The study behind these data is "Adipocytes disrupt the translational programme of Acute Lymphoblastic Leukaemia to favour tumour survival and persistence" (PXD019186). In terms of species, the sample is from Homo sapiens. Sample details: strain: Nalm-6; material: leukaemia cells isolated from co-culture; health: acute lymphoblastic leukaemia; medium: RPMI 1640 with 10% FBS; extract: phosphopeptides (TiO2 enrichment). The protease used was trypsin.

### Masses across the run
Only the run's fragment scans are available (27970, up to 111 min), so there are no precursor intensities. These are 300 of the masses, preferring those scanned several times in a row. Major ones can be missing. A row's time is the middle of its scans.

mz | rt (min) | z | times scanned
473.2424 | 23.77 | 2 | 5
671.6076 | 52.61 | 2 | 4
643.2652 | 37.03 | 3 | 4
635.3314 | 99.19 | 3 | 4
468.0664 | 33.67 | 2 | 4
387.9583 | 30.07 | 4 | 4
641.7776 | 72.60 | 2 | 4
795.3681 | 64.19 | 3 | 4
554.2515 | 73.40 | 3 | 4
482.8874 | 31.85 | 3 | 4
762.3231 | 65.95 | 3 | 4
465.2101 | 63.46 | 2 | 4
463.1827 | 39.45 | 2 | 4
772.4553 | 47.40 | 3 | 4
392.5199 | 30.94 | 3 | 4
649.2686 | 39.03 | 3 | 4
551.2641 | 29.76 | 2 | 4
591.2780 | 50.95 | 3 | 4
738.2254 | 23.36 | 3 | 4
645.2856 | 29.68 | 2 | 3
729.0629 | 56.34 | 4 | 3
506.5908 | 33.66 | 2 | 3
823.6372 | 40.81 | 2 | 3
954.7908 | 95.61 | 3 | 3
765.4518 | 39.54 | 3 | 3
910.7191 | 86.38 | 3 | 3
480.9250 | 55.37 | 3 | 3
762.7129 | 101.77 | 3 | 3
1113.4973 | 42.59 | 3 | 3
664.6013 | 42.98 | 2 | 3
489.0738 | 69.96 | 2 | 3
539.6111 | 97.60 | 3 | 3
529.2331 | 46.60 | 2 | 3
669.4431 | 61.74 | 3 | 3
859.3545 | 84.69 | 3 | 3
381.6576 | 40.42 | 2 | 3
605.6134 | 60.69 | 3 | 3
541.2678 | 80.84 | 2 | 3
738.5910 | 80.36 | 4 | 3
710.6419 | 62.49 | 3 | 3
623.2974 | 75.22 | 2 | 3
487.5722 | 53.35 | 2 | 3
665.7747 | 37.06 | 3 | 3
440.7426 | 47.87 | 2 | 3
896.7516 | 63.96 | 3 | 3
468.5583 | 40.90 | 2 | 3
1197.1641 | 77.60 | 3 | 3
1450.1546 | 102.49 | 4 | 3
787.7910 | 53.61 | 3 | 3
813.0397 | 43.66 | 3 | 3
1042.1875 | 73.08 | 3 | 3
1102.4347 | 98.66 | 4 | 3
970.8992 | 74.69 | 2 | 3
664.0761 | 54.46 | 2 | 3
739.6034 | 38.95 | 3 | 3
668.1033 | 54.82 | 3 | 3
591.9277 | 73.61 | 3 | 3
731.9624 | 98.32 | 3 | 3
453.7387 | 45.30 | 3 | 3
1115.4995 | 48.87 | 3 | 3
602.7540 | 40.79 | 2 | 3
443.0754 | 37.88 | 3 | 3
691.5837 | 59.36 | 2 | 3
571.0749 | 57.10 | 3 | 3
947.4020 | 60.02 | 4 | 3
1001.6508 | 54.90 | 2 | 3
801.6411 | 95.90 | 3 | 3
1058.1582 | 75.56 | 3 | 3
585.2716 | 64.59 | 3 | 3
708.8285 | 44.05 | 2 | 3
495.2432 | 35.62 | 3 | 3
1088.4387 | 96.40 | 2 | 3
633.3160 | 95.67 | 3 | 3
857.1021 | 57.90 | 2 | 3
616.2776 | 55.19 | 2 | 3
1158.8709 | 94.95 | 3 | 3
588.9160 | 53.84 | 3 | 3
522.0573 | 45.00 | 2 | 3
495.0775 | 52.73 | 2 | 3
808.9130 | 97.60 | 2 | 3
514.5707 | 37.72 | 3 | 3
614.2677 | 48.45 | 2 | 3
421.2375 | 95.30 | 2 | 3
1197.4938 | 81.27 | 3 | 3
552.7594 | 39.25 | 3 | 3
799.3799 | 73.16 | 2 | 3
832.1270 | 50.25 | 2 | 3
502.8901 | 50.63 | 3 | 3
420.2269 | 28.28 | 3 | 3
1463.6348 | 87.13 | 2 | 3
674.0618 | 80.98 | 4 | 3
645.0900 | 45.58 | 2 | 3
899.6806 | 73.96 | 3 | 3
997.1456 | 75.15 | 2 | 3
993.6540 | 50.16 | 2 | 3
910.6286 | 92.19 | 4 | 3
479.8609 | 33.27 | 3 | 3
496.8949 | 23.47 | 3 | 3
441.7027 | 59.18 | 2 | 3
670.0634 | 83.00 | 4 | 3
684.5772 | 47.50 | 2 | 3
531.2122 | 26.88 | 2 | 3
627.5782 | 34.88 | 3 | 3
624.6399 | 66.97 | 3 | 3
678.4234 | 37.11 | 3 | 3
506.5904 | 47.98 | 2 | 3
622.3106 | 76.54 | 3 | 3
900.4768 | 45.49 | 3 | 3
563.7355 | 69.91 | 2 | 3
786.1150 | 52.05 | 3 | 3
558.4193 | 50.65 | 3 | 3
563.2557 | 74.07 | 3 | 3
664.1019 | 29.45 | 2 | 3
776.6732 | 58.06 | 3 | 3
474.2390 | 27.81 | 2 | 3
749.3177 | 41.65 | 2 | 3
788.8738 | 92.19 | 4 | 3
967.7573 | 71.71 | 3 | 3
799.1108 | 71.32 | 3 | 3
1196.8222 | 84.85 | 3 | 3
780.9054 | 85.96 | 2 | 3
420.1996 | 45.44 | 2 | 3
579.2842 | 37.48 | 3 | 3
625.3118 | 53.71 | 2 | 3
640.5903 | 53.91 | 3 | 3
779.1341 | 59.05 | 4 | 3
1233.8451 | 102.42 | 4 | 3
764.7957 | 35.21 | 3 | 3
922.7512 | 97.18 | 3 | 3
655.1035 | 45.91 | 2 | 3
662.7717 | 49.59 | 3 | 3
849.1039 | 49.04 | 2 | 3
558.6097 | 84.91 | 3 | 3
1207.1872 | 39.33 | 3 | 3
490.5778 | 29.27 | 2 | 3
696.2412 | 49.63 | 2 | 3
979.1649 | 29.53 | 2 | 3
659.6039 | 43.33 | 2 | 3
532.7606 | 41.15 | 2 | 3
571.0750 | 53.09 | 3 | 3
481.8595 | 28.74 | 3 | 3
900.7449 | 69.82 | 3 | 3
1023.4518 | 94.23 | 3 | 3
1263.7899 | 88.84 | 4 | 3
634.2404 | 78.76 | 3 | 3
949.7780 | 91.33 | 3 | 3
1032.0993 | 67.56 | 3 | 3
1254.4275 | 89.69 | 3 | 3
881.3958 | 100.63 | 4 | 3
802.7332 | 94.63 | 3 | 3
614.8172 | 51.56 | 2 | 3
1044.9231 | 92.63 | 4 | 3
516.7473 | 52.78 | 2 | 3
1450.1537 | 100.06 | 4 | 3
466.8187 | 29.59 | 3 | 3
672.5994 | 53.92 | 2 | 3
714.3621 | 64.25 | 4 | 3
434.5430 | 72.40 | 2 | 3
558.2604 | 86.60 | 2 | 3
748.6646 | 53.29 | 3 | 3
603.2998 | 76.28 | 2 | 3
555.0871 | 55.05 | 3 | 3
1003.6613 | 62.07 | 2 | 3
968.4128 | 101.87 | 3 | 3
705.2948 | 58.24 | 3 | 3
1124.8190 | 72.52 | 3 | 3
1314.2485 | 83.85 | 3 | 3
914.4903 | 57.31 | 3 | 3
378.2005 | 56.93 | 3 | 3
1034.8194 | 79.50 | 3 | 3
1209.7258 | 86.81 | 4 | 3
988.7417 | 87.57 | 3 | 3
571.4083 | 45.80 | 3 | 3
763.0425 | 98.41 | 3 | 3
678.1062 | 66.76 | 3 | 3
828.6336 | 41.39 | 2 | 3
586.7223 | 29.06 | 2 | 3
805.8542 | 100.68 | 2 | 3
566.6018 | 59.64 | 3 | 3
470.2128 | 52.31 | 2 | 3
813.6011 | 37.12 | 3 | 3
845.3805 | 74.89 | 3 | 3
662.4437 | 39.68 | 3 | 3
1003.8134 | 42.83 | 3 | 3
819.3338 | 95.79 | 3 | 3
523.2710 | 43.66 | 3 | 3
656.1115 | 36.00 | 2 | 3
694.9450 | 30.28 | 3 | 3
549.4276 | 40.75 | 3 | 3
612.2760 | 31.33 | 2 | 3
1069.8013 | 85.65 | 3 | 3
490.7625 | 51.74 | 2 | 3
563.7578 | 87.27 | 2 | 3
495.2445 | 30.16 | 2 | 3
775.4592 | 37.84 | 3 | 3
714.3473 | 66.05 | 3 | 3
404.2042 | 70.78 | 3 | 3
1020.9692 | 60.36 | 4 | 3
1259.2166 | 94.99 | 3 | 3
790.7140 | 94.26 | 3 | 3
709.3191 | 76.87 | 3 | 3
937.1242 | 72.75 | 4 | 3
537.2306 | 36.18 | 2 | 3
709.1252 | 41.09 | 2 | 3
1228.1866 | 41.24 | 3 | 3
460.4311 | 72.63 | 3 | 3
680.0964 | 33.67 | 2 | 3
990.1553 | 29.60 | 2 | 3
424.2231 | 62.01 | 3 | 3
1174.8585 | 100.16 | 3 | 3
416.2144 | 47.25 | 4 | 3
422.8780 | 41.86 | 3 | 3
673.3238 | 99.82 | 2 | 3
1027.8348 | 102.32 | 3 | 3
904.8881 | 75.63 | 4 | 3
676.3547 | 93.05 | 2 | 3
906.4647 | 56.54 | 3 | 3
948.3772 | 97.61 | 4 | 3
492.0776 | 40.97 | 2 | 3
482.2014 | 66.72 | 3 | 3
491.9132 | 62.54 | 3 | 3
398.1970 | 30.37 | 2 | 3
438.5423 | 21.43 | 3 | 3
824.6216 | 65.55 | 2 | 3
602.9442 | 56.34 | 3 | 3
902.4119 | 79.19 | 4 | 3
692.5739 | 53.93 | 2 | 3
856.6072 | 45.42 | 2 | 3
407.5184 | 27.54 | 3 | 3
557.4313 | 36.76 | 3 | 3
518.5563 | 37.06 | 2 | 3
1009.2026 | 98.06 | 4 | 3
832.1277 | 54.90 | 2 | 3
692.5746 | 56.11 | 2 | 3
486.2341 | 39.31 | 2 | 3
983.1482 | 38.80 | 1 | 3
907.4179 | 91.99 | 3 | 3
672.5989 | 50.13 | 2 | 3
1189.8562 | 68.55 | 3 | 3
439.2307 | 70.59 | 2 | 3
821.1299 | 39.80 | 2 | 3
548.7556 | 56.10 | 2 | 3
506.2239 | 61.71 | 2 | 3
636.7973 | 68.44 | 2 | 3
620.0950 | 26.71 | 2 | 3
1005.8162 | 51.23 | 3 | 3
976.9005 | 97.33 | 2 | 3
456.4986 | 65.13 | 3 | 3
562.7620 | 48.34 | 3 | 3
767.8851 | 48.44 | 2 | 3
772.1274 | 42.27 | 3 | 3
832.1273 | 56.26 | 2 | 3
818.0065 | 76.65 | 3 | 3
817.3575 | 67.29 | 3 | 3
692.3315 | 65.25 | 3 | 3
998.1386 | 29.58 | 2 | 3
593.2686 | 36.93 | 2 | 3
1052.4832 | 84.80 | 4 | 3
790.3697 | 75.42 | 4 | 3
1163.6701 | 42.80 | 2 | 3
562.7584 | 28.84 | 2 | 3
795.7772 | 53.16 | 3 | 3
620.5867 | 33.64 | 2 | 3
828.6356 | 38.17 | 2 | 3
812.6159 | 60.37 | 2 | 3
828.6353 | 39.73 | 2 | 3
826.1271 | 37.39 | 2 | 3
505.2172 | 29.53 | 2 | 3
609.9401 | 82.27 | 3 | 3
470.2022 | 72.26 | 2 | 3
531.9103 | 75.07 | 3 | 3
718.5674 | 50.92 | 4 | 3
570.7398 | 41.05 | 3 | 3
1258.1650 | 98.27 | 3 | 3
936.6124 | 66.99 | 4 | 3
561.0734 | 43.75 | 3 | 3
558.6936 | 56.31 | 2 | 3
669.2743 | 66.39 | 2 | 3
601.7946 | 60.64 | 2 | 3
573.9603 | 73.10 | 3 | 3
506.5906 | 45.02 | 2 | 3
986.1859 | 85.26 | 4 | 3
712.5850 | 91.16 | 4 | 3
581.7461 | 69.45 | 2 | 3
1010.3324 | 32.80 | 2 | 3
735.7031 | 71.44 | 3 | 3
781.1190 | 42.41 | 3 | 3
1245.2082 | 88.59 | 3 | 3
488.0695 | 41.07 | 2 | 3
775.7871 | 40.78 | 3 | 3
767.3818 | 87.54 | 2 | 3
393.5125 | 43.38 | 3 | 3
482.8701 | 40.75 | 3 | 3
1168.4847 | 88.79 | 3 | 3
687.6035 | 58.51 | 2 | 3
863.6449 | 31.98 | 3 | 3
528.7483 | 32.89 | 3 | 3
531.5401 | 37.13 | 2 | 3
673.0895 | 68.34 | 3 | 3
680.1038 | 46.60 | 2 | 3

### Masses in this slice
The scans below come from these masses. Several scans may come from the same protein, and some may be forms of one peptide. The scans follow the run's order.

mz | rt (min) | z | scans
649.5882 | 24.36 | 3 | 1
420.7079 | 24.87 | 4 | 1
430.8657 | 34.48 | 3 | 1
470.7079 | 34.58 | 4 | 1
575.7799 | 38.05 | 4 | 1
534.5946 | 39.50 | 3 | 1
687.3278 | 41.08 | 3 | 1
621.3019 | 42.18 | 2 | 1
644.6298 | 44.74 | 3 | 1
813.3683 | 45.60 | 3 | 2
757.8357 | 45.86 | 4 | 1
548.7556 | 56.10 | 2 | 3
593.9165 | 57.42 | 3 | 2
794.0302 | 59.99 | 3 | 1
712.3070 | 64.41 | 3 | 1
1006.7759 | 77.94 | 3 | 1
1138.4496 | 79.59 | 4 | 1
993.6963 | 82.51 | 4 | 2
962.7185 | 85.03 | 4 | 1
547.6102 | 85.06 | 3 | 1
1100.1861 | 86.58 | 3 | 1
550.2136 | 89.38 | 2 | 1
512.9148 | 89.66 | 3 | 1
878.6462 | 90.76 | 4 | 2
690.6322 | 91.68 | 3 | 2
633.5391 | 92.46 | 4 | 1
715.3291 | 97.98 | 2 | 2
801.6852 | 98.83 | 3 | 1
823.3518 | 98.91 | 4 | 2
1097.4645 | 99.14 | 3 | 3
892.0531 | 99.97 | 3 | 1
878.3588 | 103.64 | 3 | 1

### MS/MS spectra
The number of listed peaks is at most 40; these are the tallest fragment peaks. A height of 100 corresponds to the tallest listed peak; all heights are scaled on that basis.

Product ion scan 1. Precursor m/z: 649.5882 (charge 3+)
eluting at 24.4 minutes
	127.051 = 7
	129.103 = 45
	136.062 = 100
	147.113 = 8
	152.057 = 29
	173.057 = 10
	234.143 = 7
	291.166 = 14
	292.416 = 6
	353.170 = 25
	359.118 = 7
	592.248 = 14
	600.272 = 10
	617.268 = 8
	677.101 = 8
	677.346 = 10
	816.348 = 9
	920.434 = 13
Shortlist:
1. GDGEKS(ph)DEENEEKEGSK, probable, 90%
Protein: DNA-directed RNA polymerase III subunit RPC7 (POLR3G, O15318)
Peaks accounted for: 147.113 [y1]; 234.143 [y2]; 291.166 [y3]; 677.346 [y6]; 920.434 [y8]; 173.057 [b2]; 359.118 [b4]; 129.103 [y1-H2O]

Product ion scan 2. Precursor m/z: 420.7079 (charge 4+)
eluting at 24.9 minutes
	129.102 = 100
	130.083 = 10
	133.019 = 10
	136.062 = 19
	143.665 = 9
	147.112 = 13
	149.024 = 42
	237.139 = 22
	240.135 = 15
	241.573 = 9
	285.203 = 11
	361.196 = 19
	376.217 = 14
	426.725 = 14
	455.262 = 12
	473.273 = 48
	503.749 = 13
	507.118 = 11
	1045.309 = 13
Shortlist:
1. RKPSNAS(ph)EKEPTQK, uncertain, 45%
2. RKPS(ph)NASEKEPTQK, uncertain, 45%
Protein: SAM and SH3 domain-containing protein 3 (SASH3, O75995)
Peaks accounted for (first sequence): 147.112 [y1]; 376.217 [y3]; 473.273 [y4]; 237.139 [y4++]; 285.203 [b2]; 129.102 [y1-H2O]; 455.262 [y4-H2O]

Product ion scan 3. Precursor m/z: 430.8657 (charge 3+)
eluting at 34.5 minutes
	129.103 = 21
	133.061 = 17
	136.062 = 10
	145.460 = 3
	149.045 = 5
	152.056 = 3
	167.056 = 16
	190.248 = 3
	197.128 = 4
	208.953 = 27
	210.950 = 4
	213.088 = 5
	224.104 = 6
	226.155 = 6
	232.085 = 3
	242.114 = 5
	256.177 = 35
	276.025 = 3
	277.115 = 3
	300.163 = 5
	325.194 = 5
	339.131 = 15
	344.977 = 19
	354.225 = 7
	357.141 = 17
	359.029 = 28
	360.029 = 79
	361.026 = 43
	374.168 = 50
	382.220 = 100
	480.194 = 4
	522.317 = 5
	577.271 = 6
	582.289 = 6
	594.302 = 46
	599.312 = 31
Shortlist:
1. RVS(ph)GPDPKPGSN, secure, 99%
Protein: Ubiquitin-like modifier-activating enzyme 1 (UBA1, P22314)
Peaks accounted for: 133.061 [y1]; 277.115 [y3]; 374.168 [y4]; 599.312 [y6]; 300.163 [y6++]; 256.177 [b2]; 480.194 [b4]; 357.141 [y4-NH3]; 582.289 [y6-NH3]; 325.194 [b3-H3PO4]; 382.220 [b4-H3PO4]; 232.085 [b4-NH3++]; 594.302 [b6-H3PO4]; 213.088 [PD internal]; 224.104 [PGS-H2O internal]; 226.155 [PK internal]; 242.114 [PGS internal]

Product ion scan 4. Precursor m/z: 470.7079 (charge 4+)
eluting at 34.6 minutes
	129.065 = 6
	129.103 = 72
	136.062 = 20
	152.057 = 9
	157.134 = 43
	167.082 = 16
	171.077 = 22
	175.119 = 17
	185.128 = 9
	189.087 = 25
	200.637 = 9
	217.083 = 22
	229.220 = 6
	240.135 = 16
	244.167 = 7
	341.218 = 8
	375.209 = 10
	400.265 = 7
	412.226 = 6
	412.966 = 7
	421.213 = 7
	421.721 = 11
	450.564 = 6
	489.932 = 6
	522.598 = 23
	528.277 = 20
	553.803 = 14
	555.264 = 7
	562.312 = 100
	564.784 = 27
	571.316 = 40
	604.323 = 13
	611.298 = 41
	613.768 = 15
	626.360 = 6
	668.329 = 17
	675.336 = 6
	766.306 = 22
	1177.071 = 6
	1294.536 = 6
Shortlist:
1. TDSEKPFRGS(ph)QS(ph)PKR, uncertain, 60%
2. TDS(ph)EKPFRGSQS(ph)PKR, outside chance, 20%
3. something unlisted, outside chance, 20%
Protein: Thyroid hormone receptor-associated protein 3 (THRAP3, Q9Y2W1)
Peaks accounted for (first sequence): 175.119 [y1]; 400.265 [y3]; 200.637 [y3++]; 217.083 [b2]; 611.298 [y10-H3PO4++]; 675.336 [y11-H3PO4++]; 189.087 [a2]

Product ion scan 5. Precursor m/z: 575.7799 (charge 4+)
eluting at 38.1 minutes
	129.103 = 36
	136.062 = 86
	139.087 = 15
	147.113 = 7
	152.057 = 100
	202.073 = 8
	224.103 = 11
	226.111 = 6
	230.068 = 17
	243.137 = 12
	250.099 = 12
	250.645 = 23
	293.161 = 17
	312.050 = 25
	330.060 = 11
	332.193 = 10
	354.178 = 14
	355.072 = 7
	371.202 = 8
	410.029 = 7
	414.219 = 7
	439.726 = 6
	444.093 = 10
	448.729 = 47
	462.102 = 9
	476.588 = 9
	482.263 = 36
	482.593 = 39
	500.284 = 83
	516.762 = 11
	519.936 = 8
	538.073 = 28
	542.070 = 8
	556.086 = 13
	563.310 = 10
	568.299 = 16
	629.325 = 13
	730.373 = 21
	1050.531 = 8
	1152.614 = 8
Shortlist:
1. KNQKPSQVNGAPGS(ph)PTEPAGQK, probable, 90%
Protein: Myb-binding protein 1A (MYBBP1A, Q9BQG0)
Peaks accounted for: 147.113 [y1]; 332.193 [y3]; 500.284 [y5]; 250.645 [y5++]; 629.325 [y6]; 730.373 [y7]; 414.219 [y8++]; 371.202 [b3]; 1152.614 [b11]; 129.103 [y1-H2O]; 448.729 [y9-H3PO4++]; 1050.531 [y11-H3PO4]; 354.178 [b3-NH3]; 568.299 [b11-NH3++]

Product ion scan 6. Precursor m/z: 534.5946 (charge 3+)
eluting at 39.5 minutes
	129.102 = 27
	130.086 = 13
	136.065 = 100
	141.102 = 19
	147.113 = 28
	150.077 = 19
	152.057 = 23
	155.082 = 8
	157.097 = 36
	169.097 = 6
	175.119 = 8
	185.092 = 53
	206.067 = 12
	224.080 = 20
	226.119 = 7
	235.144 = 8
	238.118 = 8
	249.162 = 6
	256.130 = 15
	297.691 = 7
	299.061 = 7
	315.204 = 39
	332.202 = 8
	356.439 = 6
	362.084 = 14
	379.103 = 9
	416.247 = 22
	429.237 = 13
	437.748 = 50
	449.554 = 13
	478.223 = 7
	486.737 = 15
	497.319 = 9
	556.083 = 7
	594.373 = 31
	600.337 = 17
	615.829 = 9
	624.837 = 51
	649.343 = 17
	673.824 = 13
Shortlist:
1. SPAPGAPTRS(ph)PSTPAK, favoured, 75%
2. SPAPGAPT(ph)RSPSTPAK, outside chance, 10%
3. something unlisted, outside chance, 15%
Protein: Myb-binding protein 1A (MYBBP1A, Q9BQG0)
Peaks accounted for (first sequence): 147.113 [y1]; 315.204 [y3]; 416.247 [y4]; 600.337 [y6]; 673.824 [y13++]; 449.554 [y13+++]; 185.092 [b2]; 256.130 [b3]; 129.102 [y1-H2O]; 130.086 [y1-NH3]; 624.837 [y13-H3PO4++]; 238.118 [b3-H2O]; 157.097 [a2]; 226.119 [APG internal]

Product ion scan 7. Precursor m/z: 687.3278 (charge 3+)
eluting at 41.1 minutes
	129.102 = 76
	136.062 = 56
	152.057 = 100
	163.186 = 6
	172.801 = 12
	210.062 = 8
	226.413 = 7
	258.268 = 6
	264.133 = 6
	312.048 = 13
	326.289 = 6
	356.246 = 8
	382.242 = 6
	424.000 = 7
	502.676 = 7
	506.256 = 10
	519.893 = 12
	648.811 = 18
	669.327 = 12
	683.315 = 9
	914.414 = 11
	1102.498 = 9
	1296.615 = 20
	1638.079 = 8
Shortlist:
1. KS(ph)PVGKSPPSTGSTYGSSQK, uncertain, 45%
2. KSPVGKS(ph)PPSTGSTYGSSQK, uncertain, 45%
Protein: Thyroid hormone receptor-associated protein 3 (THRAP3, Q9Y2W1)
Peaks accounted for (first sequence): 506.256 [y5]; 669.327 [y6]; 914.414 [y9]; 1102.498 [y11]; 1296.615 [y13]; 648.811 [y13++]; 129.102 [y1-H2O]; 683.315 [y14-H2O++]

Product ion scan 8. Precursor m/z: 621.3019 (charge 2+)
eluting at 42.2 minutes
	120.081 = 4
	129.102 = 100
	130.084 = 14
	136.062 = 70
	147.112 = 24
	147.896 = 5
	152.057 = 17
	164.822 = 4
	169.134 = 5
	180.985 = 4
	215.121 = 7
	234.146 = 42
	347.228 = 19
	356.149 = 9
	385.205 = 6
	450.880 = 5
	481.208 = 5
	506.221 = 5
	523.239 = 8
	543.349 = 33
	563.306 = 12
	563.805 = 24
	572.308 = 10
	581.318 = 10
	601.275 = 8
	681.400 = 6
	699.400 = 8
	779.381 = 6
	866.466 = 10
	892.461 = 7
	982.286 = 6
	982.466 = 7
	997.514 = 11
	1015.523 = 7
Shortlist:
1. KMANSS(ph)PVLSK, favoured, 80%
2. KMANS(ph)SPVLSK, outside chance, 20%
Protein: Pre-mRNA-splicing factor CWC25 homolog (CWC25, Q9NXE8)
Peaks accounted for (first sequence): 147.112 [y1]; 234.146 [y2]; 347.228 [y3]; 543.349 [y5]; 982.466 [y9]; 129.102 [y1-H2O]; 130.084 [y1-NH3]; 699.400 [y7-H3PO4]; 1015.523 [y10-H3PO4]; 601.275 [b6-H3PO4]; 997.514 [b10-H3PO4]; 572.308 [p-H3PO4++]

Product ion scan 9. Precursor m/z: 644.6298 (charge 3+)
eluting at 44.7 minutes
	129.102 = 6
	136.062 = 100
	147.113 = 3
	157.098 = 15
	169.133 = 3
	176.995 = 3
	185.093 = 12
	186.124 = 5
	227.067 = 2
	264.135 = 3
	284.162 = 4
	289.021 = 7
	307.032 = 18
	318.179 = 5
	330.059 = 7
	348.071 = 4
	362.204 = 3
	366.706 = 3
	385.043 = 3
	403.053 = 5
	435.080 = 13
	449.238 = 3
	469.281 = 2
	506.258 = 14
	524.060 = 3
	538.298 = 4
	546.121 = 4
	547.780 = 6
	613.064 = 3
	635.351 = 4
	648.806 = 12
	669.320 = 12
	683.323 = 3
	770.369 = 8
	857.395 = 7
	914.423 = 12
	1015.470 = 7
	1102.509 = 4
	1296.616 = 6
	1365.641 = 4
Shortlist:
1. SPVGKS(ph)PPSTGSTYGSSQK, secure, 99%
Protein: Thyroid hormone receptor-associated protein 3 (THRAP3, Q9Y2W1)
Peaks accounted for: 147.113 [y1]; 362.204 [y3]; 449.238 [y4]; 506.258 [y5]; 669.320 [y6]; 770.369 [y7]; 857.395 [y8]; 914.423 [y9]; 1015.470 [y10]; 1102.509 [y11]; 1296.616 [y13]; 648.806 [y13++]; 185.093 [b2]; 284.162 [b3]; 469.281 [b5]; 129.102 [y1-H2O]; 1365.641 [y14-H3PO4]; 683.323 [y14-H3PO4++]; 538.298 [b6-H3PO4]; 635.351 [b7-H3PO4]; 318.179 [b7-H3PO4++]; 366.706 [b8-H3PO4++]; 157.098 [a2]; 186.124 [GK internal]

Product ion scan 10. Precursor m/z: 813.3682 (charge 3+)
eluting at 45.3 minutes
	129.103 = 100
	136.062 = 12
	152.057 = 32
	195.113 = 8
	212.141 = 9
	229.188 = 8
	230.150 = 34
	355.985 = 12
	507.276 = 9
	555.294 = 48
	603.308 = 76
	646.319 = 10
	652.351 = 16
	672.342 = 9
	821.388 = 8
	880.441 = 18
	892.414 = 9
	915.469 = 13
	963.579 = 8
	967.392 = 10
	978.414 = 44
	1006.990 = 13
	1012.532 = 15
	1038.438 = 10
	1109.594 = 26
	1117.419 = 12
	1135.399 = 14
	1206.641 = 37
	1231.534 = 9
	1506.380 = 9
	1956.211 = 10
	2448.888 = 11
Shortlist:
1. S(ph)HSGTSPDNTAPPPPPPRPQPSH, uncertain, 50%
2. SHSGTS(ph)PDNTAPPPPPPRPQPSH, outside chance, 5%
3. something unlisted, uncertain, 45%
Protein: RalBP1-associated Eps domain-containing protein 1 (REPS1, Q96D71), if the peptide is right
Peaks accounted for (first sequence): 915.469 [y8]; 1012.532 [y9]; 1109.594 [y10]; 555.294 [y10++]; 1206.641 [y11]; 652.351 [y12++]; 1135.399 [b11]; 1231.534 [b13-H3PO4]

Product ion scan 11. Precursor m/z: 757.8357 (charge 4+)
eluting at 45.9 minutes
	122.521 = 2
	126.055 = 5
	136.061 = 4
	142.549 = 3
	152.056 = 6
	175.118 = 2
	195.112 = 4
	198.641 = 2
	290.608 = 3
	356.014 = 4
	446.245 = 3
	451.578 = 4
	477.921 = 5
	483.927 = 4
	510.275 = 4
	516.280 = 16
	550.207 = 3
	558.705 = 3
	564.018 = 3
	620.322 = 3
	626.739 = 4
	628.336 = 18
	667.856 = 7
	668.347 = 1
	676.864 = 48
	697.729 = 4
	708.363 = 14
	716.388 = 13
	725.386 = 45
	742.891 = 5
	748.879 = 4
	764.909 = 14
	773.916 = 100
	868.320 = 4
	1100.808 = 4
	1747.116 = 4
Shortlist:
1. (pyro)-QRS(ph)HSGTS(ph)PDNTAPPPPPPRPQPSHSR, outside chance, 15%
2. (pyro)-QRSHS(ph)GTS(ph)PDNTAPPPPPPRPQPSHSR, outside chance, 10%
3. (pyro)-QRSHSGTS(ph)PDNT(ph)APPPPPPRPQPSHSR, outside chance, 10%
4. (pyro)-QRS(ph)HSGTSPDNT(ph)APPPPPPRPQPSHSR, outside chance, 5%
5. something unlisted, uncertain, 60%
Protein: RalBP1-associated Eps domain-containing protein 1 (REPS1, Q96D71), if the peptide is right
Peaks accounted for (first sequence): 175.118 [y1]; 628.336 [y11++]; 676.864 [y12++]; 451.578 [y12+++]; 725.386 [y13++]; 483.927 [y13+++]; 773.916 [y14++]; 516.280 [y14+++]; 667.856 [y12-H2O++]; 668.347 [y12-NH3++]; 716.388 [y13-H2O++]; 764.909 [y14-H2O++]; 697.729 [b12-NH3++]; 195.112 [PP internal]

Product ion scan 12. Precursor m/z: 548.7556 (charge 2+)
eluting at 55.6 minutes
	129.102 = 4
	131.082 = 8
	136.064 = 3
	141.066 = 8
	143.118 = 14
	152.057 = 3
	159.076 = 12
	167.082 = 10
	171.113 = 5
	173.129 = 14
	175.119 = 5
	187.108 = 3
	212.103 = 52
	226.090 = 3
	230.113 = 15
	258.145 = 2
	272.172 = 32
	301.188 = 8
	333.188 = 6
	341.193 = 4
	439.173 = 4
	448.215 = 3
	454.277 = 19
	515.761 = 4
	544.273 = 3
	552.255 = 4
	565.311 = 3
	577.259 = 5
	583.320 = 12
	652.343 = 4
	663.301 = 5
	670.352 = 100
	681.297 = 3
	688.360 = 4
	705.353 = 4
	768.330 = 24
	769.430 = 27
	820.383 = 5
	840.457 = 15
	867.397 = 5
Shortlist:
1. ASAVSELS(ph)PR, secure, 99%
Protein: Thyroid hormone receptor-associated protein 3 (THRAP3, Q9Y2W1)
Peaks accounted for: 175.119 [y1]; 272.172 [y2]; 439.173 [y3]; 552.255 [y4]; 681.297 [y5]; 768.330 [y6]; 867.397 [y7]; 159.076 [b2]; 230.113 [b3]; 341.193 [y3-H3PO4]; 454.277 [y4-H3PO4]; 583.320 [y5-H3PO4]; 670.352 [y6-H3PO4]; 840.457 [y8-H3PO4]; 141.066 [b2-H2O]; 212.103 [b3-H2O]; 131.082 [a2]; 143.118 [AV-CO internal]; 171.113 [AV internal]; 187.108 [VS internal]; 258.145 [SAV internal]

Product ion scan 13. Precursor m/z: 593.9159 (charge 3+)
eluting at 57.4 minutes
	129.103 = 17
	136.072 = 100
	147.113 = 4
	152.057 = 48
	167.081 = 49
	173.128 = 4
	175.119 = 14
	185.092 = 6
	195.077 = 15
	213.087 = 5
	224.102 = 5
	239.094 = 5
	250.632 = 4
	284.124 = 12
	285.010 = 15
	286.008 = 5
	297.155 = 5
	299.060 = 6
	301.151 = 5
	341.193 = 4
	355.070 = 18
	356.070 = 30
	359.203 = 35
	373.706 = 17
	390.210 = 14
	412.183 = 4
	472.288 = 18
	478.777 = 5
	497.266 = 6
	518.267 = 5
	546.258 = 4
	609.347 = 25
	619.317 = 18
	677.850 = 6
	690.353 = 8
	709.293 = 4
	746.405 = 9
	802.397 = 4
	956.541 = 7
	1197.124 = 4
Shortlist:
1. DPAQPMS(ph)PGEATQSGAR, secure, 99%
Protein: Myb-binding protein 1A (MYBBP1A, Q9BQG0)
Peaks accounted for: 175.119 [y1]; 390.210 [y4]; 518.267 [y5]; 619.317 [y6]; 690.353 [y7]; 213.087 [b2]; 284.124 [b3]; 412.183 [b4]; 250.632 [y5-H2O++]; 195.077 [b2-H2O]; 709.293 [b7-H3PO4]; 185.092 [a2]; 297.155 [PAQ internal]; 301.151 [ATQ internal]

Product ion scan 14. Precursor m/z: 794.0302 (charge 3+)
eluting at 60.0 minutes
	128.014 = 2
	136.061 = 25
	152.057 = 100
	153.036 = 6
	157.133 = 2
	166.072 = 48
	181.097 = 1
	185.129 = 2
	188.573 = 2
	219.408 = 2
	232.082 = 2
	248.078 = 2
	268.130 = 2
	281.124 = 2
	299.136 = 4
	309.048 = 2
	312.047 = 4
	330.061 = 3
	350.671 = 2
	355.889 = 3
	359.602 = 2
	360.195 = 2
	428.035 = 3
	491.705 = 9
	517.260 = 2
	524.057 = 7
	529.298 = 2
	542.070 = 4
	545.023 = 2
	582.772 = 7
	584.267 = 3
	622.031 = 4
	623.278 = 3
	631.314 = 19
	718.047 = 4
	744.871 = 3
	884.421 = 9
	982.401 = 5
Shortlist:
1. ALSSAVQASPTSPGGSPSS(ph)PSSGQR, favoured, 80%
2. ALSSAVQASPTSPGGSPS(ph)SPSSGQR, outside chance, 5%
Protein: Histone-lysine N-methyltransferase 2A (KMT2A, Q03164)
Peaks accounted for (first sequence): 360.195 [y3]; 631.314 [y6]; 982.401 [y9]; 491.705 [y9++]; 185.129 [b2]; 529.298 [b6]; 350.671 [y7-H3PO4++]; 884.421 [y9-H3PO4]; 157.133 [a2]

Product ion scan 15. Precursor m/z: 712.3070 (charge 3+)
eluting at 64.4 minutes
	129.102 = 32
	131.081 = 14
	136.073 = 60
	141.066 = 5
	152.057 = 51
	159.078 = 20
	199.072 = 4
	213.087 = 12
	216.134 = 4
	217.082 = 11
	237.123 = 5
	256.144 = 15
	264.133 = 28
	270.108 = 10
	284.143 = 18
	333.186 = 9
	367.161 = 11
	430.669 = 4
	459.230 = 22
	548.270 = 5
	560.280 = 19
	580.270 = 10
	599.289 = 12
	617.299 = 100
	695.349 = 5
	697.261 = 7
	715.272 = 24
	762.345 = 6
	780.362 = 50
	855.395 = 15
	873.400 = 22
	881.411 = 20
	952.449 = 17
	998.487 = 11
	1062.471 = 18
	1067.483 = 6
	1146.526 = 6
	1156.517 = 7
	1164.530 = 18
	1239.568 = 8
Shortlist:
1. ASESSKPWPDATYGTGS(ph)ASR, favoured, 80%
2. ASESSKPWPDATYGTGSAS(ph)R, outside chance, 10%
Protein: Thyroid hormone receptor-associated protein 3 (THRAP3, Q9Y2W1)
Peaks accounted for (first sequence): 333.186 [y3]; 715.272 [y7]; 159.078 [b2]; 873.400 [b8]; 1156.517 [b11]; 459.230 [y5-H3PO4]; 560.280 [y6-H3PO4]; 617.299 [y7-H3PO4]; 697.261 [y7-H2O]; 780.362 [y8-H3PO4]; 430.669 [y8-H2O++]; 881.411 [y9-H3PO4]; 1164.530 [y12-H3PO4]; 141.066 [b2-H2O]; 270.108 [b3-H2O]; 855.395 [b8-H2O]; 952.449 [b9-H2O]; 1067.483 [b10-H2O]; 1239.568 [b12-H2O]; 131.081 [a2]; 199.072 [SE-H2O internal]; 213.087 [PD internal]; 216.134 [SK internal]; 217.082 [SE internal]; 136.073 [immonium Y]

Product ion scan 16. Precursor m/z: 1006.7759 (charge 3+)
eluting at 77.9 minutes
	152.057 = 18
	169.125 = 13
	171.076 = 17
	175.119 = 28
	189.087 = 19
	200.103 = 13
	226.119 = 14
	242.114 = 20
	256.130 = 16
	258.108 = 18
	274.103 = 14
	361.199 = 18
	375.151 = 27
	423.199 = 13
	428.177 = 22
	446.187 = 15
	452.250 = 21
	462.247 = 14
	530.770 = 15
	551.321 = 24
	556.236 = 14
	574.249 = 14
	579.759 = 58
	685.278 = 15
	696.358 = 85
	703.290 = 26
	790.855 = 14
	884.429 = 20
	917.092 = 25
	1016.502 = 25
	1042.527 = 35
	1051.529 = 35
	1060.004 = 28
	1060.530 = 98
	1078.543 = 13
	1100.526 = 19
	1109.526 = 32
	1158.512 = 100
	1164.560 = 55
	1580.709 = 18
Shortlist:
1. TSADAQEPASPVVSPQQS(ph)PPTS(ph)PHTWR, favoured, 75%
2. TSADAQEPASPVVSPQQS(ph)PPT(ph)SPHTWR, outside chance, 10%
3. something unlisted, outside chance, 15%
Protein: RalBP1-associated Eps domain-containing protein 1 (REPS1, Q96D71)
Peaks accounted for (first sequence): 175.119 [y1]; 361.199 [y2]; 462.247 [y3]; 696.358 [y5]; 1158.512 [y9]; 579.759 [y9++]; 189.087 [b2]; 375.151 [b4]; 446.187 [b5]; 574.249 [b6]; 703.290 [b7]; 1060.530 [y9-H3PO4]; 530.770 [y9-H3PO4++]; 1580.709 [y13-H3PO4]; 790.855 [y13-H3PO4++]; 1109.526 [y20-H3PO4++]; 171.076 [b2-H2O]; 242.114 [b3-H2O]; 428.177 [b5-H2O]; 556.236 [b6-H2O]; 685.278 [b7-H2O]; 200.103 [AQ internal]; 226.119 [PQ internal]; 256.130 [PAS internal]; 258.108 [QE internal]; 274.103 [SAD internal]; 452.250 [PASPV internal]; 551.321 [PASPVV internal]

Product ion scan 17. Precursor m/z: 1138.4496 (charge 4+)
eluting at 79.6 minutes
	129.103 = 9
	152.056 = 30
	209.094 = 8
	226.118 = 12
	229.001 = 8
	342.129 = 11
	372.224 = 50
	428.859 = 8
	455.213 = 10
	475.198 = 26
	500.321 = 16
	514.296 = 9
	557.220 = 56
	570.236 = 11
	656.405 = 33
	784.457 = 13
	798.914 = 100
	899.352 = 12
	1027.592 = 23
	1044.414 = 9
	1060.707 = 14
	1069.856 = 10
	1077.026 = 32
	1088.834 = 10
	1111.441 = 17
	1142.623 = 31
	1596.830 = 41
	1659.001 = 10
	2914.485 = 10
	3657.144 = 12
Shortlist:
1. EPGS(ph)GTES(ph)DTS(ph)PDFHNQENEPSQEDPEDLDGSVQGVKPQK, outside chance, 15%
2. EPGS(ph)GTESDT(ph)S(ph)PDFHNQENEPSQEDPEDLDGSVQGVKPQK, outside chance, 10%
3. EPGS(ph)GT(ph)ESDTS(ph)PDFHNQENEPSQEDPEDLDGSVQGVKPQK, outside chance, 10%
4. EPGSGTES(ph)DT(ph)S(ph)PDFHNQENEPSQEDPEDLDGSVQGVKPQK, outside chance, 5%
5. something unlisted, uncertain, 60%
Protein: Chromatin modification-related protein MEAF6 (MEAF6, Q9HAF1), if the peptide is right
Peaks accounted for (first sequence): 372.224 [y3]; 500.321 [y4]; 656.405 [y6]; 784.457 [y7]; 1027.592 [y10]; 514.296 [y10++]; 1142.623 [y11]; 1596.830 [y15]; 798.914 [y15++]; 1077.026 [y20++]; 129.103 [y1-H2O]; 209.094 [b2-H2O]; 226.118 [PQ internal]; 342.129 [EDP internal]; 455.213 [PEDL internal]; 557.220 [PSQED internal]

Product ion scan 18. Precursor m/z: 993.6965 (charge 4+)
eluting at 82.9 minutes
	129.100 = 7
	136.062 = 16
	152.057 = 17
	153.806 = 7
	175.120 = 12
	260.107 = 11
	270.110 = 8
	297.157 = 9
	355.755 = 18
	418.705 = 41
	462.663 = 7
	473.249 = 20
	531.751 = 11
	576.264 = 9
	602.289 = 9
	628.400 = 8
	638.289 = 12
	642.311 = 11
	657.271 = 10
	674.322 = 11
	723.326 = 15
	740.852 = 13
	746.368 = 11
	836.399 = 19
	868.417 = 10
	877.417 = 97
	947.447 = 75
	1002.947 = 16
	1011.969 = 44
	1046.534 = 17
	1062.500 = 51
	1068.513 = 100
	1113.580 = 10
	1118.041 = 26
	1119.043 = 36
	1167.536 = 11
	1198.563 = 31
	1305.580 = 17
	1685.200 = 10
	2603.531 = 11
Shortlist:
1. ASGPPGNEHLYENLC(cam)VLEAS(ph)PTLHGGEPEPHEGPGSR, probable, 90%
Protein: Docking protein 3 (DOK3, Q7L591)
Peaks accounted for: 175.120 [y1]; 473.249 [y5]; 602.289 [y6]; 836.399 [y8]; 418.705 [y8++]; 1062.500 [y10]; 531.751 [y10++]; 1305.580 [y13]; 877.417 [y17++]; 947.447 [y9-H2O]; 868.417 [y17-H2O++]; 1011.969 [y20-H3PO4++]; 1068.513 [y21-H3PO4++]; 1118.041 [y22-H3PO4++]; 260.107 [C(cam)V internal]

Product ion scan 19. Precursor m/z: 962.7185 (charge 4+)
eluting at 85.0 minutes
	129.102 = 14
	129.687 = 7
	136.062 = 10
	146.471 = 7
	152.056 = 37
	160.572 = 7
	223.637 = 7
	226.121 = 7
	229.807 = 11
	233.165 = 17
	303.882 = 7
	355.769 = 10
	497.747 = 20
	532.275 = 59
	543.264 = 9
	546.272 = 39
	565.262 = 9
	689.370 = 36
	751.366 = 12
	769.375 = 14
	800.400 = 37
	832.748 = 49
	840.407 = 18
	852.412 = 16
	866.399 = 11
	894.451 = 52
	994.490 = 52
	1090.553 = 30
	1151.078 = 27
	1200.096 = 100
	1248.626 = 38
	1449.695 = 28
Shortlist:
1. IFPPETSASVAAT(ph)PPPSTASAPAAVNSSASADKPLSNMK, outside chance, 20%
2. IFPPETSAS(ph)VAATPPPSTASAPAAVNSSASADKPLSNMK, outside chance, 15%
3. IFPPETS(ph)ASVAATPPPSTASAPAAVNSSASADKPLSNMK, outside chance, 15%
4. IFPPET(ph)SASVAATPPPSTASAPAAVNSSASADKPLSNMK, outside chance, 5%
5. something unlisted, uncertain, 45%
Protein: Poly [ADP-ribose] polymerase 1 (PARP1, P09874), if the peptide is right
Peaks accounted for (first sequence): 689.370 [y6]; 1090.553 [y10]; 1248.626 [y12]; 894.451 [y18++]; 1200.096 [y25++]; 800.400 [y25+++]; 832.748 [y26+++]; 129.102 [y1-H2O]; 233.165 [a2]; 543.264 [PLSNM internal]

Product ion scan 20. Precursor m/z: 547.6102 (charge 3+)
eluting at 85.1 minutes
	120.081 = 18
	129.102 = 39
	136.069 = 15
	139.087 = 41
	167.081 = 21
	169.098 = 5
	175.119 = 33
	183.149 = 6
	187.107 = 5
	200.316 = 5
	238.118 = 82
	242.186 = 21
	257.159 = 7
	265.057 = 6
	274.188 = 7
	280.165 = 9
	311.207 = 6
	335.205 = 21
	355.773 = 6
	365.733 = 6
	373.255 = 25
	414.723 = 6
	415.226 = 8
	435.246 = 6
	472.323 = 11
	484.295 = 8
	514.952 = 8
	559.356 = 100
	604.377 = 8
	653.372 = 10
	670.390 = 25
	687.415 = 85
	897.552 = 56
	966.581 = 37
Shortlist:
1. S(ph)PALKS(ph)PLQSVVVR, secure, 99%
Protein: Thyroid hormone receptor-associated protein 3 (THRAP3, Q9Y2W1)
Peaks accounted for: 175.119 [y1]; 274.188 [y2]; 373.255 [y3]; 472.323 [y4]; 559.356 [y5]; 687.415 [y6]; 897.552 [y8]; 653.372 [y11++]; 265.057 [b2]; 257.159 [y2-NH3]; 670.390 [y6-NH3]; 335.205 [y6-H2O++]; 966.581 [y9-H3PO4]; 604.377 [y11-H3PO4++]; 167.081 [b2-H3PO4]; 238.118 [b3-H3PO4]; 514.952 [p-H3PO4+++]; 169.098 [PA internal]; 187.107 [SV internal]; 242.186 [LK internal]

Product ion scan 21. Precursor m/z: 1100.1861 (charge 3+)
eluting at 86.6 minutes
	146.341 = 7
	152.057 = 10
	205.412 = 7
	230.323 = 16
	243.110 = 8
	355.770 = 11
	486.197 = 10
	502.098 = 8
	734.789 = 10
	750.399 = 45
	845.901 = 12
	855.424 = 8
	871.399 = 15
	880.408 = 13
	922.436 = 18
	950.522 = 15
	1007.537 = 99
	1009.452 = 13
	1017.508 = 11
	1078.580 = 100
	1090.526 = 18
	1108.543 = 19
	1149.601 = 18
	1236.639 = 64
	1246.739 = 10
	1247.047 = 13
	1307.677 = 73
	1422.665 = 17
Shortlist:
1. NQENVSHLSVSSAS(ph)PTSSVASAAGSITSSSLQK, uncertain, 55%
2. NQENVSHLSVSS(ph)ASPTSSVASAAGSITSSSLQK, outside chance, 10%
3. NQENVSHLSVSSASPTS(ph)SVASAAGSITSSSLQK, outside chance, 10%
4. NQENVSHLSVSSASPTSS(ph)VASAAGSITSSSLQK, outside chance, 5%
5. something unlisted, outside chance, 20%
Protein: Protein AF-10 (MLLT10, P55197), if the peptide is right
Peaks accounted for (first sequence): 750.399 [y7]; 950.522 [y9]; 1007.537 [y10]; 1078.580 [y11]; 1149.601 [y12]; 1236.639 [y13]; 1307.677 [y14]; 243.110 [b2]; 486.197 [b4]; 922.436 [b8]; 1009.452 [b9]; 1108.543 [b10]; 1090.526 [b10-H2O]; 1422.665 [b14-H3PO4]

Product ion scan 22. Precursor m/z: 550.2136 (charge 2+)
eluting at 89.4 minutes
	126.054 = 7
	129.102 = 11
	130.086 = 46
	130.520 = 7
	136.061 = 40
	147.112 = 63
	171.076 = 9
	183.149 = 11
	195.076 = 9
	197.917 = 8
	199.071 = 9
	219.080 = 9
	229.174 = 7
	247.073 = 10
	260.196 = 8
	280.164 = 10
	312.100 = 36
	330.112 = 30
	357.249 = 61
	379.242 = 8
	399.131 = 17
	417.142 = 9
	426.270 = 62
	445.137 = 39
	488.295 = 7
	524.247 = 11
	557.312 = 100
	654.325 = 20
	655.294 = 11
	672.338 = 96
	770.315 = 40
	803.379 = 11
Shortlist:
1. (pyro)-QSMDMS(ph)PIK, secure, 99%
Protein: ATP-dependent RNA helicase DHX8 (DHX8, Q14562)
Peaks accounted for: 147.112 [y1]; 260.196 [y2]; 357.249 [y3]; 524.247 [y4]; 655.294 [y5]; 770.315 [y6]; 199.071 [b2]; 330.112 [b3]; 445.137 [b4]; 129.102 [y1-H2O]; 130.086 [y1-NH3]; 426.270 [y4-H3PO4]; 557.312 [y5-H3PO4]; 672.338 [y6-H3PO4]; 803.379 [y7-H3PO4]; 312.100 [b3-H2O]; 171.076 [a2]; 417.142 [a4]; 219.080 [SM internal]; 247.073 [MD internal]

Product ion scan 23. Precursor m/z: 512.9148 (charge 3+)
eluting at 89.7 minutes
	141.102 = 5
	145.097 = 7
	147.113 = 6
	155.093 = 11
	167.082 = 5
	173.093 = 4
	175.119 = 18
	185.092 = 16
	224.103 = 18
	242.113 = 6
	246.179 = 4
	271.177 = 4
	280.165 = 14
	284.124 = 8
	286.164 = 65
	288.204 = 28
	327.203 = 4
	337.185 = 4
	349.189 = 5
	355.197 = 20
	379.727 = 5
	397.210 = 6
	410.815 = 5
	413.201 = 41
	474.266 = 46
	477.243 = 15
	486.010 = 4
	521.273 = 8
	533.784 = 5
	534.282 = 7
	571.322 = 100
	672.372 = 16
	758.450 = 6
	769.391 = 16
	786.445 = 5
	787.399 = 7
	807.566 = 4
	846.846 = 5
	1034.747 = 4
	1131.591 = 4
Shortlist:
1. ATSLPS(ph)LDTPGELR, favoured, 70%
2. ATS(ph)LPSLDTPGELR, outside chance, 25%
Protein: Docking protein 3 (DOK3, Q7L591)
Peaks accounted for (first sequence): 175.119 [y1]; 288.204 [y2]; 474.266 [y4]; 571.322 [y5]; 286.164 [y5++]; 672.372 [y6]; 787.399 [y7]; 173.093 [b2]; 271.177 [y2-NH3]; 769.391 [y7-H2O]; 533.784 [y10-H3PO4++]; 242.113 [b3-H2O]; 355.197 [b4-H2O]; 145.097 [a2]; 284.124 [PGE internal]; 397.210 [PGEL internal]

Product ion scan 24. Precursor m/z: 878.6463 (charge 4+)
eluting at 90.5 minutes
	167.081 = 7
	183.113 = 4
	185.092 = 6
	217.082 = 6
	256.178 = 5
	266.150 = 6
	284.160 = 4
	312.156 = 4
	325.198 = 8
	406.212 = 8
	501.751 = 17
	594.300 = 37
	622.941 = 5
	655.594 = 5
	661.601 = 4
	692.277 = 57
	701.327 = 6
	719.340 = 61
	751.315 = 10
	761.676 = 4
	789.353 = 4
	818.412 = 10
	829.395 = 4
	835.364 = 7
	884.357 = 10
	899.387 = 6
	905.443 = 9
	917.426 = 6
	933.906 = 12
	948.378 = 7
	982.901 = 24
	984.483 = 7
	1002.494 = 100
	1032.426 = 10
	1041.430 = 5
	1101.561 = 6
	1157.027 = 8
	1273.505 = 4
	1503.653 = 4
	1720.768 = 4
Shortlist:
1. RVS(ph)GPDPKPGSNC(cam)S(ph)PAQSVLSEVPSVPTN(deam)GMAK, probable, 90%
Protein: Ubiquitin-like modifier-activating enzyme 1 (UBA1, P22314)
Peaks accounted for: 406.212 [y4]; 719.340 [y7]; 818.412 [y8]; 905.443 [y9]; 1002.494 [y10]; 501.751 [y10++]; 1101.561 [y11]; 256.178 [b2]; 692.277 [b6]; 917.426 [b8]; 884.357 [b16++]; 948.378 [b17++]; 661.601 [b18+++]; 1041.430 [b19++]; 701.327 [y7-H2O]; 984.483 [y10-H2O]; 325.198 [b3-H3PO4]; 594.300 [b6-H3PO4]; 751.315 [b14-H3PO4++]; 835.364 [b16-H3PO4++]; 899.387 [b17-H3PO4++]; 1032.426 [b19-H2O++]; 1157.027 [b22-H3PO4++]; 167.081 [PS-H2O internal]; 185.092 [PS internal]; 217.082 [SE internal]; 266.150 [VPS-H2O internal]; 284.160 [VPS internal]

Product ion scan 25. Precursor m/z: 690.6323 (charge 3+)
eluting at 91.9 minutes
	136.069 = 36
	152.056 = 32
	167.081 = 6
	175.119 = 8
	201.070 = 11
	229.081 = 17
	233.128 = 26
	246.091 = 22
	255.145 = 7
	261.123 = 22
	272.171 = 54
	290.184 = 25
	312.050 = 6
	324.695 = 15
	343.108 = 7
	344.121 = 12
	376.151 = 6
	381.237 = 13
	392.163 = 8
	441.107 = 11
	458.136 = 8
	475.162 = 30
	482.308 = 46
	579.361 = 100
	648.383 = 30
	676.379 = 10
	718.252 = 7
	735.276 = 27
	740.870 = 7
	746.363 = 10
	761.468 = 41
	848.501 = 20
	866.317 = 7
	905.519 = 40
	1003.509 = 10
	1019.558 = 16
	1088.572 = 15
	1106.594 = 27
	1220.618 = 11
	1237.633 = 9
Shortlist:
1. KFESMY(ph)VEKLY(ph)GPYR, uncertain, 40%
2. KFESMY(ph)VEKLYGPY(ph)R, outside chance, 10%
3. KFES(ph)MYVEKLY(ph)GPYR, outside chance, 5%
4. something unlisted, uncertain, 45%
Protein: Phosphatidylcholine translocator ABCB4 (ABCB4, P21439), if the peptide is right
Peaks accounted for (first sequence): 175.119 [y1]; 735.276 [y5]; 866.317 [b6]; 718.252 [y5-NH3]

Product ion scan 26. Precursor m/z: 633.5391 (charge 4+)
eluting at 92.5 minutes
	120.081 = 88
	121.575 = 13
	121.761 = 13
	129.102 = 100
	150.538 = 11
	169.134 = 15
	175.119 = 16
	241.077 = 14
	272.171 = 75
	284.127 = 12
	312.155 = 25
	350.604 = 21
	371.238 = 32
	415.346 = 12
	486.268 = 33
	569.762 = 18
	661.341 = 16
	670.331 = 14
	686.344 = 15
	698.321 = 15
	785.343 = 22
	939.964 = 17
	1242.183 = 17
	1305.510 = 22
Shortlist:
1. KLPVDSVFNKFEDEDS(ph)DDVPR, probable, 85%
2. KLPVDS(ph)VFNKFEDEDSDDVPR, outside chance, 5%
Protein: RNA-binding protein 25 (RBM25, P49756)
Peaks accounted for (first sequence): 175.119 [y1]; 272.171 [y2]; 371.238 [y3]; 486.268 [y4]; 785.343 [y7-H3PO4]; 1305.510 [y11-H3PO4]; 312.155 [PVD internal]; 120.081 [immonium F]

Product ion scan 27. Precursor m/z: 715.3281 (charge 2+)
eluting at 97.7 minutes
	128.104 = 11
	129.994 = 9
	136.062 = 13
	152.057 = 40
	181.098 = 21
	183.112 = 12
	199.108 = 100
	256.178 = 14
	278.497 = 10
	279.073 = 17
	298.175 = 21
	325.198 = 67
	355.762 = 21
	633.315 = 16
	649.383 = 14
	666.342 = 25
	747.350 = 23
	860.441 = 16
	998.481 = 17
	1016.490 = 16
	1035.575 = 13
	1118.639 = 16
Shortlist:
1. RVS(ph)PLNLSSVT(ph)P, favoured, 80%
2. RVS(ph)PLNLSS(ph)VTP, outside chance, 10%
3. RVS(ph)PLNLS(ph)SVTP, outside chance, 10%
Protein: Cell division cycle protein 23 homolog (CDC23, Q9UJX2)
Peaks accounted for (first sequence): 256.178 [b2]; 633.315 [b5]; 747.350 [b6]; 860.441 [b7]; 199.108 [y2-H3PO4]; 279.073 [y2-H2O]; 298.175 [y3-H3PO4]; 325.198 [b3-H3PO4]; 649.383 [b6-H3PO4]; 1016.490 [b9-H2O]; 1035.575 [b10-H3PO4]; 666.342 [p-H3PO4++]

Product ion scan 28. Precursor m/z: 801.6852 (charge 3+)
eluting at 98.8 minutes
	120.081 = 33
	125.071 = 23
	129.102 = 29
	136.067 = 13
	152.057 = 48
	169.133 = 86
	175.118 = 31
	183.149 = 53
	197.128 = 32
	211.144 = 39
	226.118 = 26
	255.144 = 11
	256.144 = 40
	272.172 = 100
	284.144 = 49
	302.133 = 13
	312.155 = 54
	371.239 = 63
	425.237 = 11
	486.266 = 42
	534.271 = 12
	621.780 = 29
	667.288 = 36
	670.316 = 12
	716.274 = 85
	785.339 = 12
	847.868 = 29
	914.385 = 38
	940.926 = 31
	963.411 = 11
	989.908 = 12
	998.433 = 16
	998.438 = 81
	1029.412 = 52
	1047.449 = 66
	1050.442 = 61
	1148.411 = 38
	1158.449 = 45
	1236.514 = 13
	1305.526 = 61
Compared with scan 26, the neutral mass is about 128.09 Da lighter. Recurring here: that scan's y1, y2, y3 and y4.
Shortlist:
1. LPVDSVFNKFEDEDS(ph)DDVPR, secure, 99%
Protein: RNA-binding protein 25 (RBM25, P49756)
Peaks accounted for: 175.118 [y1]; 272.172 [y2]; 371.239 [y3]; 486.266 [y4]; 989.908 [y16++]; 211.144 [b2]; 425.237 [b4]; 255.144 [y2-NH3]; 670.316 [y6-H3PO4]; 785.339 [y7-H3PO4]; 914.385 [y8-H3PO4]; 1029.412 [y9-H3PO4]; 1158.449 [y10-H3PO4]; 1305.526 [y11-H3PO4]; 847.868 [y14-H3PO4++]; 940.926 [y16-H3PO4++]; 998.433 [y17-H3PO4++]; 183.149 [a2]; 169.133 [PV-CO internal]; 197.128 [PV internal]; 302.133 [VDS internal]; 312.155 [PVD internal]; 120.081 [immonium F]

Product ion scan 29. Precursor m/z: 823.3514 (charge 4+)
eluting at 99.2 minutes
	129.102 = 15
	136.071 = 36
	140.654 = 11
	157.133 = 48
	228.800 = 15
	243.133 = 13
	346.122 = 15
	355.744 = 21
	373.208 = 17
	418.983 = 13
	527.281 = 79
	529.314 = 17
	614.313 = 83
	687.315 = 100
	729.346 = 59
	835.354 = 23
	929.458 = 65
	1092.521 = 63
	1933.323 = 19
Shortlist:
1. ALSEEMADTLEEGSASPTS(ph)PDYSLDSPGPEK, probable, 85%
2. something unlisted, outside chance, 15%
Protein: SAM and SH3 domain-containing protein 3 (SASH3, O75995)
Peaks accounted for: 373.208 [y3]; 527.281 [y5]; 614.313 [y6]; 729.346 [y7]; 929.458 [y9]; 1092.521 [y10]; 835.354 [y15++]; 129.102 [y1-H2O]; 687.315 [y13-H3PO4++]; 157.133 [a2]; 243.133 [LE internal]; 346.122 [SEE internal]

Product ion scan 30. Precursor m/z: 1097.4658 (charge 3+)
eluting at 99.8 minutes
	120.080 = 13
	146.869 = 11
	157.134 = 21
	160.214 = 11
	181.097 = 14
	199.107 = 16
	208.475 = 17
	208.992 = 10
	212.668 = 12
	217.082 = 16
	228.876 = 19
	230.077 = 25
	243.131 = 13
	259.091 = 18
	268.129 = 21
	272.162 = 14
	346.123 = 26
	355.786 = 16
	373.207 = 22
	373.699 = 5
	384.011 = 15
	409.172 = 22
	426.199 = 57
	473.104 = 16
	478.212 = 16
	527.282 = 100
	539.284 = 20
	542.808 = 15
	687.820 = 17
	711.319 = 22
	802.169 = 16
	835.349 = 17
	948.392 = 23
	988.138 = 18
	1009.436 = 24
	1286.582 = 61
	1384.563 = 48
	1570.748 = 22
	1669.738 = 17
Same neutral mass as scan 29, in a different charge state. A modification may sit on another residue here, which would move the fragments between the two sites. The peaks in common include that scan's y3, y5 and y15++.
Shortlist:
1. ALSEEMADTLEEGSASPTSPDYSLDS(ph)PGPEK, probable, 85%
2. something unlisted, outside chance, 15%
Protein: SAM and SH3 domain-containing protein 3 (SASH3, O75995)
Peaks accounted for: 373.207 [y3]; 527.282 [y5]; 1009.436 [y9]; 1384.563 [y12]; 835.349 [y15++]; 272.162 [b3]; 948.392 [b9]; 711.319 [y7-H3PO4]; 1286.582 [y12-H3PO4]; 157.134 [a2]; 181.097 [PT-H2O internal]; 199.107 [PT internal]; 217.082 [SE internal]; 243.131 [LE internal]; 259.091 [EE internal]; 346.123 [SEE internal]

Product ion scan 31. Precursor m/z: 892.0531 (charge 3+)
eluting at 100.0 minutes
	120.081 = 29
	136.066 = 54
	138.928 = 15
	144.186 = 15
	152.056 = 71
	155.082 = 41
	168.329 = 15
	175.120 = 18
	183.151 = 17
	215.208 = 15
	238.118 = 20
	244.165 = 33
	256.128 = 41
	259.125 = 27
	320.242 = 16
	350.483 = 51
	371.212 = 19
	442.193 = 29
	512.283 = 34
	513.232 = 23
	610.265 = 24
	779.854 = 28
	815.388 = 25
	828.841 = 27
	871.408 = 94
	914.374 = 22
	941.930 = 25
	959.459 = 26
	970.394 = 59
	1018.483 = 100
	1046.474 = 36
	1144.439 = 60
Shortlist:
1. MGPIC(cam)QLAFPGTGEASSGSTDAQS(ph)PK, probable, 90%
Protein: Docking protein 3 (DOK3, Q7L591)
Peaks accounted for: 244.165 [y2]; 610.265 [y5]; 970.394 [y9]; 1144.439 [y11]; 828.841 [y17++]; 871.408 [b8]; 1018.483 [b9]; 512.283 [y5-H3PO4]; 815.388 [y8-H3PO4]; 959.459 [y10-H3PO4]; 1046.474 [y11-H3PO4]; 779.854 [y17-H3PO4++]; 155.082 [GP internal]; 238.118 [PGT-H2O internal]; 256.128 [PGT internal]; 442.193 [PGTGE internal]; 513.232 [PGTGEA internal]; 120.081 [immonium F]

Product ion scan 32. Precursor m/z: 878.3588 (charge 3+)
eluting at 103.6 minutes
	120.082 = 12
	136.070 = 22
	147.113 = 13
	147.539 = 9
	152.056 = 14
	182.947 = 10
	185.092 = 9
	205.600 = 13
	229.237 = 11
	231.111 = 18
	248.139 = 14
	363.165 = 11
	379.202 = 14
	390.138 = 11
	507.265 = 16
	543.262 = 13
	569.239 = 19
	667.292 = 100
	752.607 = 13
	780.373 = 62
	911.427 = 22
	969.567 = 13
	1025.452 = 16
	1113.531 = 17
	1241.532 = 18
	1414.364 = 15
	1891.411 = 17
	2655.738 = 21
Shortlist:
1. QFSPS(ph)GYLSDTEESNMIC(cam)QTMK, outside chance, 35%
2. QFSPSGYLS(ph)DTEESNMIC(cam)QTMK, outside chance, 35%
3. QFSPSGYLSDT(ph)EESNMIC(cam)QTMK, outside chance, 10%
4. QFSPSGY(ph)LSDTEESNMIC(cam)QTMK, outside chance, 5%
5. something unlisted, outside chance, 15%
Protein: Centrosomal protein of 152 kDa (CEP152, O94986)
Peaks accounted for (first sequence): 147.113 [y1]; 379.202 [y3]; 507.265 [y4]; 667.292 [y5]; 780.373 [y6]; 911.427 [y7]; 1025.452 [y8]; 1241.532 [y10]; 363.165 [b3]; 248.139 [a2]; 185.092 [SP internal]; 120.082 [immonium F]

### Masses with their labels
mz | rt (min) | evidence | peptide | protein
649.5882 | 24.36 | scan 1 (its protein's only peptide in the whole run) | GDGEKS(ph)DEENEEKEGSK | POLR3G (rests on one peptide)
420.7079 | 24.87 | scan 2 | RKPSNAS(ph)EKEPTQK (site uncertain) | SASH3
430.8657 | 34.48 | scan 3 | RVS(ph)GPDPKPGSN | UBA1
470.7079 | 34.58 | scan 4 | TDSEKPFRGS(ph)QS(ph)PKR (site uncertain) | THRAP3
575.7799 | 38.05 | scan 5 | KNQKPSQVNGAPGS(ph)PTEPAGQK | MYBBP1A
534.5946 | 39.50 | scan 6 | SPAPGAPTRS(ph)PSTPAK (site uncertain) | MYBBP1A
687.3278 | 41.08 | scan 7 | KS(ph)PVGKSPPSTGSTYGSSQK (site uncertain) | THRAP3
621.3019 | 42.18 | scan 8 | KMANSS(ph)PVLSK (site uncertain) | CWC25
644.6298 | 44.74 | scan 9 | SPVGKS(ph)PPSTGSTYGSSQK | THRAP3
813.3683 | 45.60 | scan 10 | S(ph)HSGTSPDNTAPPPPPPRPQPSH (only a guess) | REPS1, if the peptide is right
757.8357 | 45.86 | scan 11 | (pyro)-QRS(ph)HSGTS(ph)PDNTAPPPPPPRPQPSHSR (only a guess) | REPS1, if the peptide is right
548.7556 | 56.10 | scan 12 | ASAVSELS(ph)PR | THRAP3
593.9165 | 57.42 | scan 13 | DPAQPMS(ph)PGEATQSGAR | MYBBP1A
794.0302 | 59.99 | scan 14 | ALSSAVQASPTSPGGSPSS(ph)PSSGQR (site uncertain) | KMT2A
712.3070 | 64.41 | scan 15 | ASESSKPWPDATYGTGS(ph)ASR (site uncertain) | THRAP3
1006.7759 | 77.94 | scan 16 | TSADAQEPASPVVSPQQS(ph)PPTS(ph)PHTWR (site uncertain) | REPS1
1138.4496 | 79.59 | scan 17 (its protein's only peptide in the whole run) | EPGS(ph)GTES(ph)DTS(ph)PDFHNQENEPSQEDPEDLDGSVQGVKPQK (only a guess) | MEAF6, if the peptide is right (rests on one peptide)
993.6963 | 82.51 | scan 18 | ASGPPGNEHLYENLC(cam)VLEAS(ph)PTLHGGEPEPHEGPGSR | DOK3
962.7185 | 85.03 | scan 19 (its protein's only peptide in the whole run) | IFPPETSASVAAT(ph)PPPSTASAPAAVNSSASADKPLSNMK (only a guess) | PARP1, if the peptide is right (rests on one peptide)
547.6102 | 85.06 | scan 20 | S(ph)PALKS(ph)PLQSVVVR | THRAP3
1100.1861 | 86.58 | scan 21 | NQENVSHLSVSSAS(ph)PTSSVASAAGSITSSSLQK (uncertain) | MLLT10, if the peptide is right
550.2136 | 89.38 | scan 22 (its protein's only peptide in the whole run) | (pyro)-QSMDMS(ph)PIK | DHX8 (rests on one peptide)
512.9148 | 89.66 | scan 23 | ATSLPS(ph)LDTPGELR (site uncertain) | DOK3
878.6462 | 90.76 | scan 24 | RVS(ph)GPDPKPGSNC(cam)S(ph)PAQSVLSEVPSVPTN(deam)GMAK | UBA1
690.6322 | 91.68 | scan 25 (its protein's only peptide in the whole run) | KFESMY(ph)VEKLY(ph)GPYR (only a guess) | ABCB4, if the peptide is right (rests on one peptide)
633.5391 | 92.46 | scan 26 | KLPVDSVFNKFEDEDS(ph)DDVPR (site uncertain) | RBM25
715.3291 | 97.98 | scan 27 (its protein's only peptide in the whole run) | RVS(ph)PLNLSSVT(ph)P (site uncertain) | CDC23 (rests on one peptide)
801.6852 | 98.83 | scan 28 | LPVDSVFNKFEDEDS(ph)DDVPR | RBM25
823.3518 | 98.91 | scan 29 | ALSEEMADTLEEGSASPTS(ph)PDYSLDSPGPEK | SASH3
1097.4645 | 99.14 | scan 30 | ALSEEMADTLEEGSASPTSPDYSLDS(ph)PGPEK | SASH3
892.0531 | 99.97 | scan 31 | MGPIC(cam)QLAFPGTGEASSGSTDAQS(ph)PK | DOK3
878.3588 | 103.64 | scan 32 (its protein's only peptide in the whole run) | QFSPS(ph)GYLSDTEESNMIC(cam)QTMK (site uncertain) | CEP152 (rests on one peptide)

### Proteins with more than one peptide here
- Scans 2, 29 and 30: 2 peptides of SAM and SH3 domain-containing protein 3 (SASH3, O75995). These scans cover residues 4-17 and 95-125 of its 380 residues.
- Scans 3 and 24: 2 peptides of Ubiquitin-like modifier-activating enzyme 1 (UBA1, P22314). These scans cover residues 11-43 of its 1058 residues.
- Scans 4, 7, 9, 12, 15 and 20: 6 peptides of Thyroid hormone receptor-associated protein 3 (THRAP3, Q9Y2W1). These scans cover residues 216-245, 248-261, 314-333 and 397-411 of its 955 residues.
- Scans 5, 6 and 13: 3 peptides of Myb-binding protein 1A (MYBBP1A, Q9BQG0). These scans cover residues 5-21, 1232-1247 and 1254-1275 of its 1328 residues.
- Scans 18, 23 and 31: 3 peptides of Docking protein 3 (DOK3, Q7L591). These scans cover residues 171-196, 328-341 and 388-424 of its 496 residues.
- Scans 26 and 28: 2 peptides of RNA-binding protein 25 (RBM25, P49756). These scans cover residues 688-708 of its 843 residues.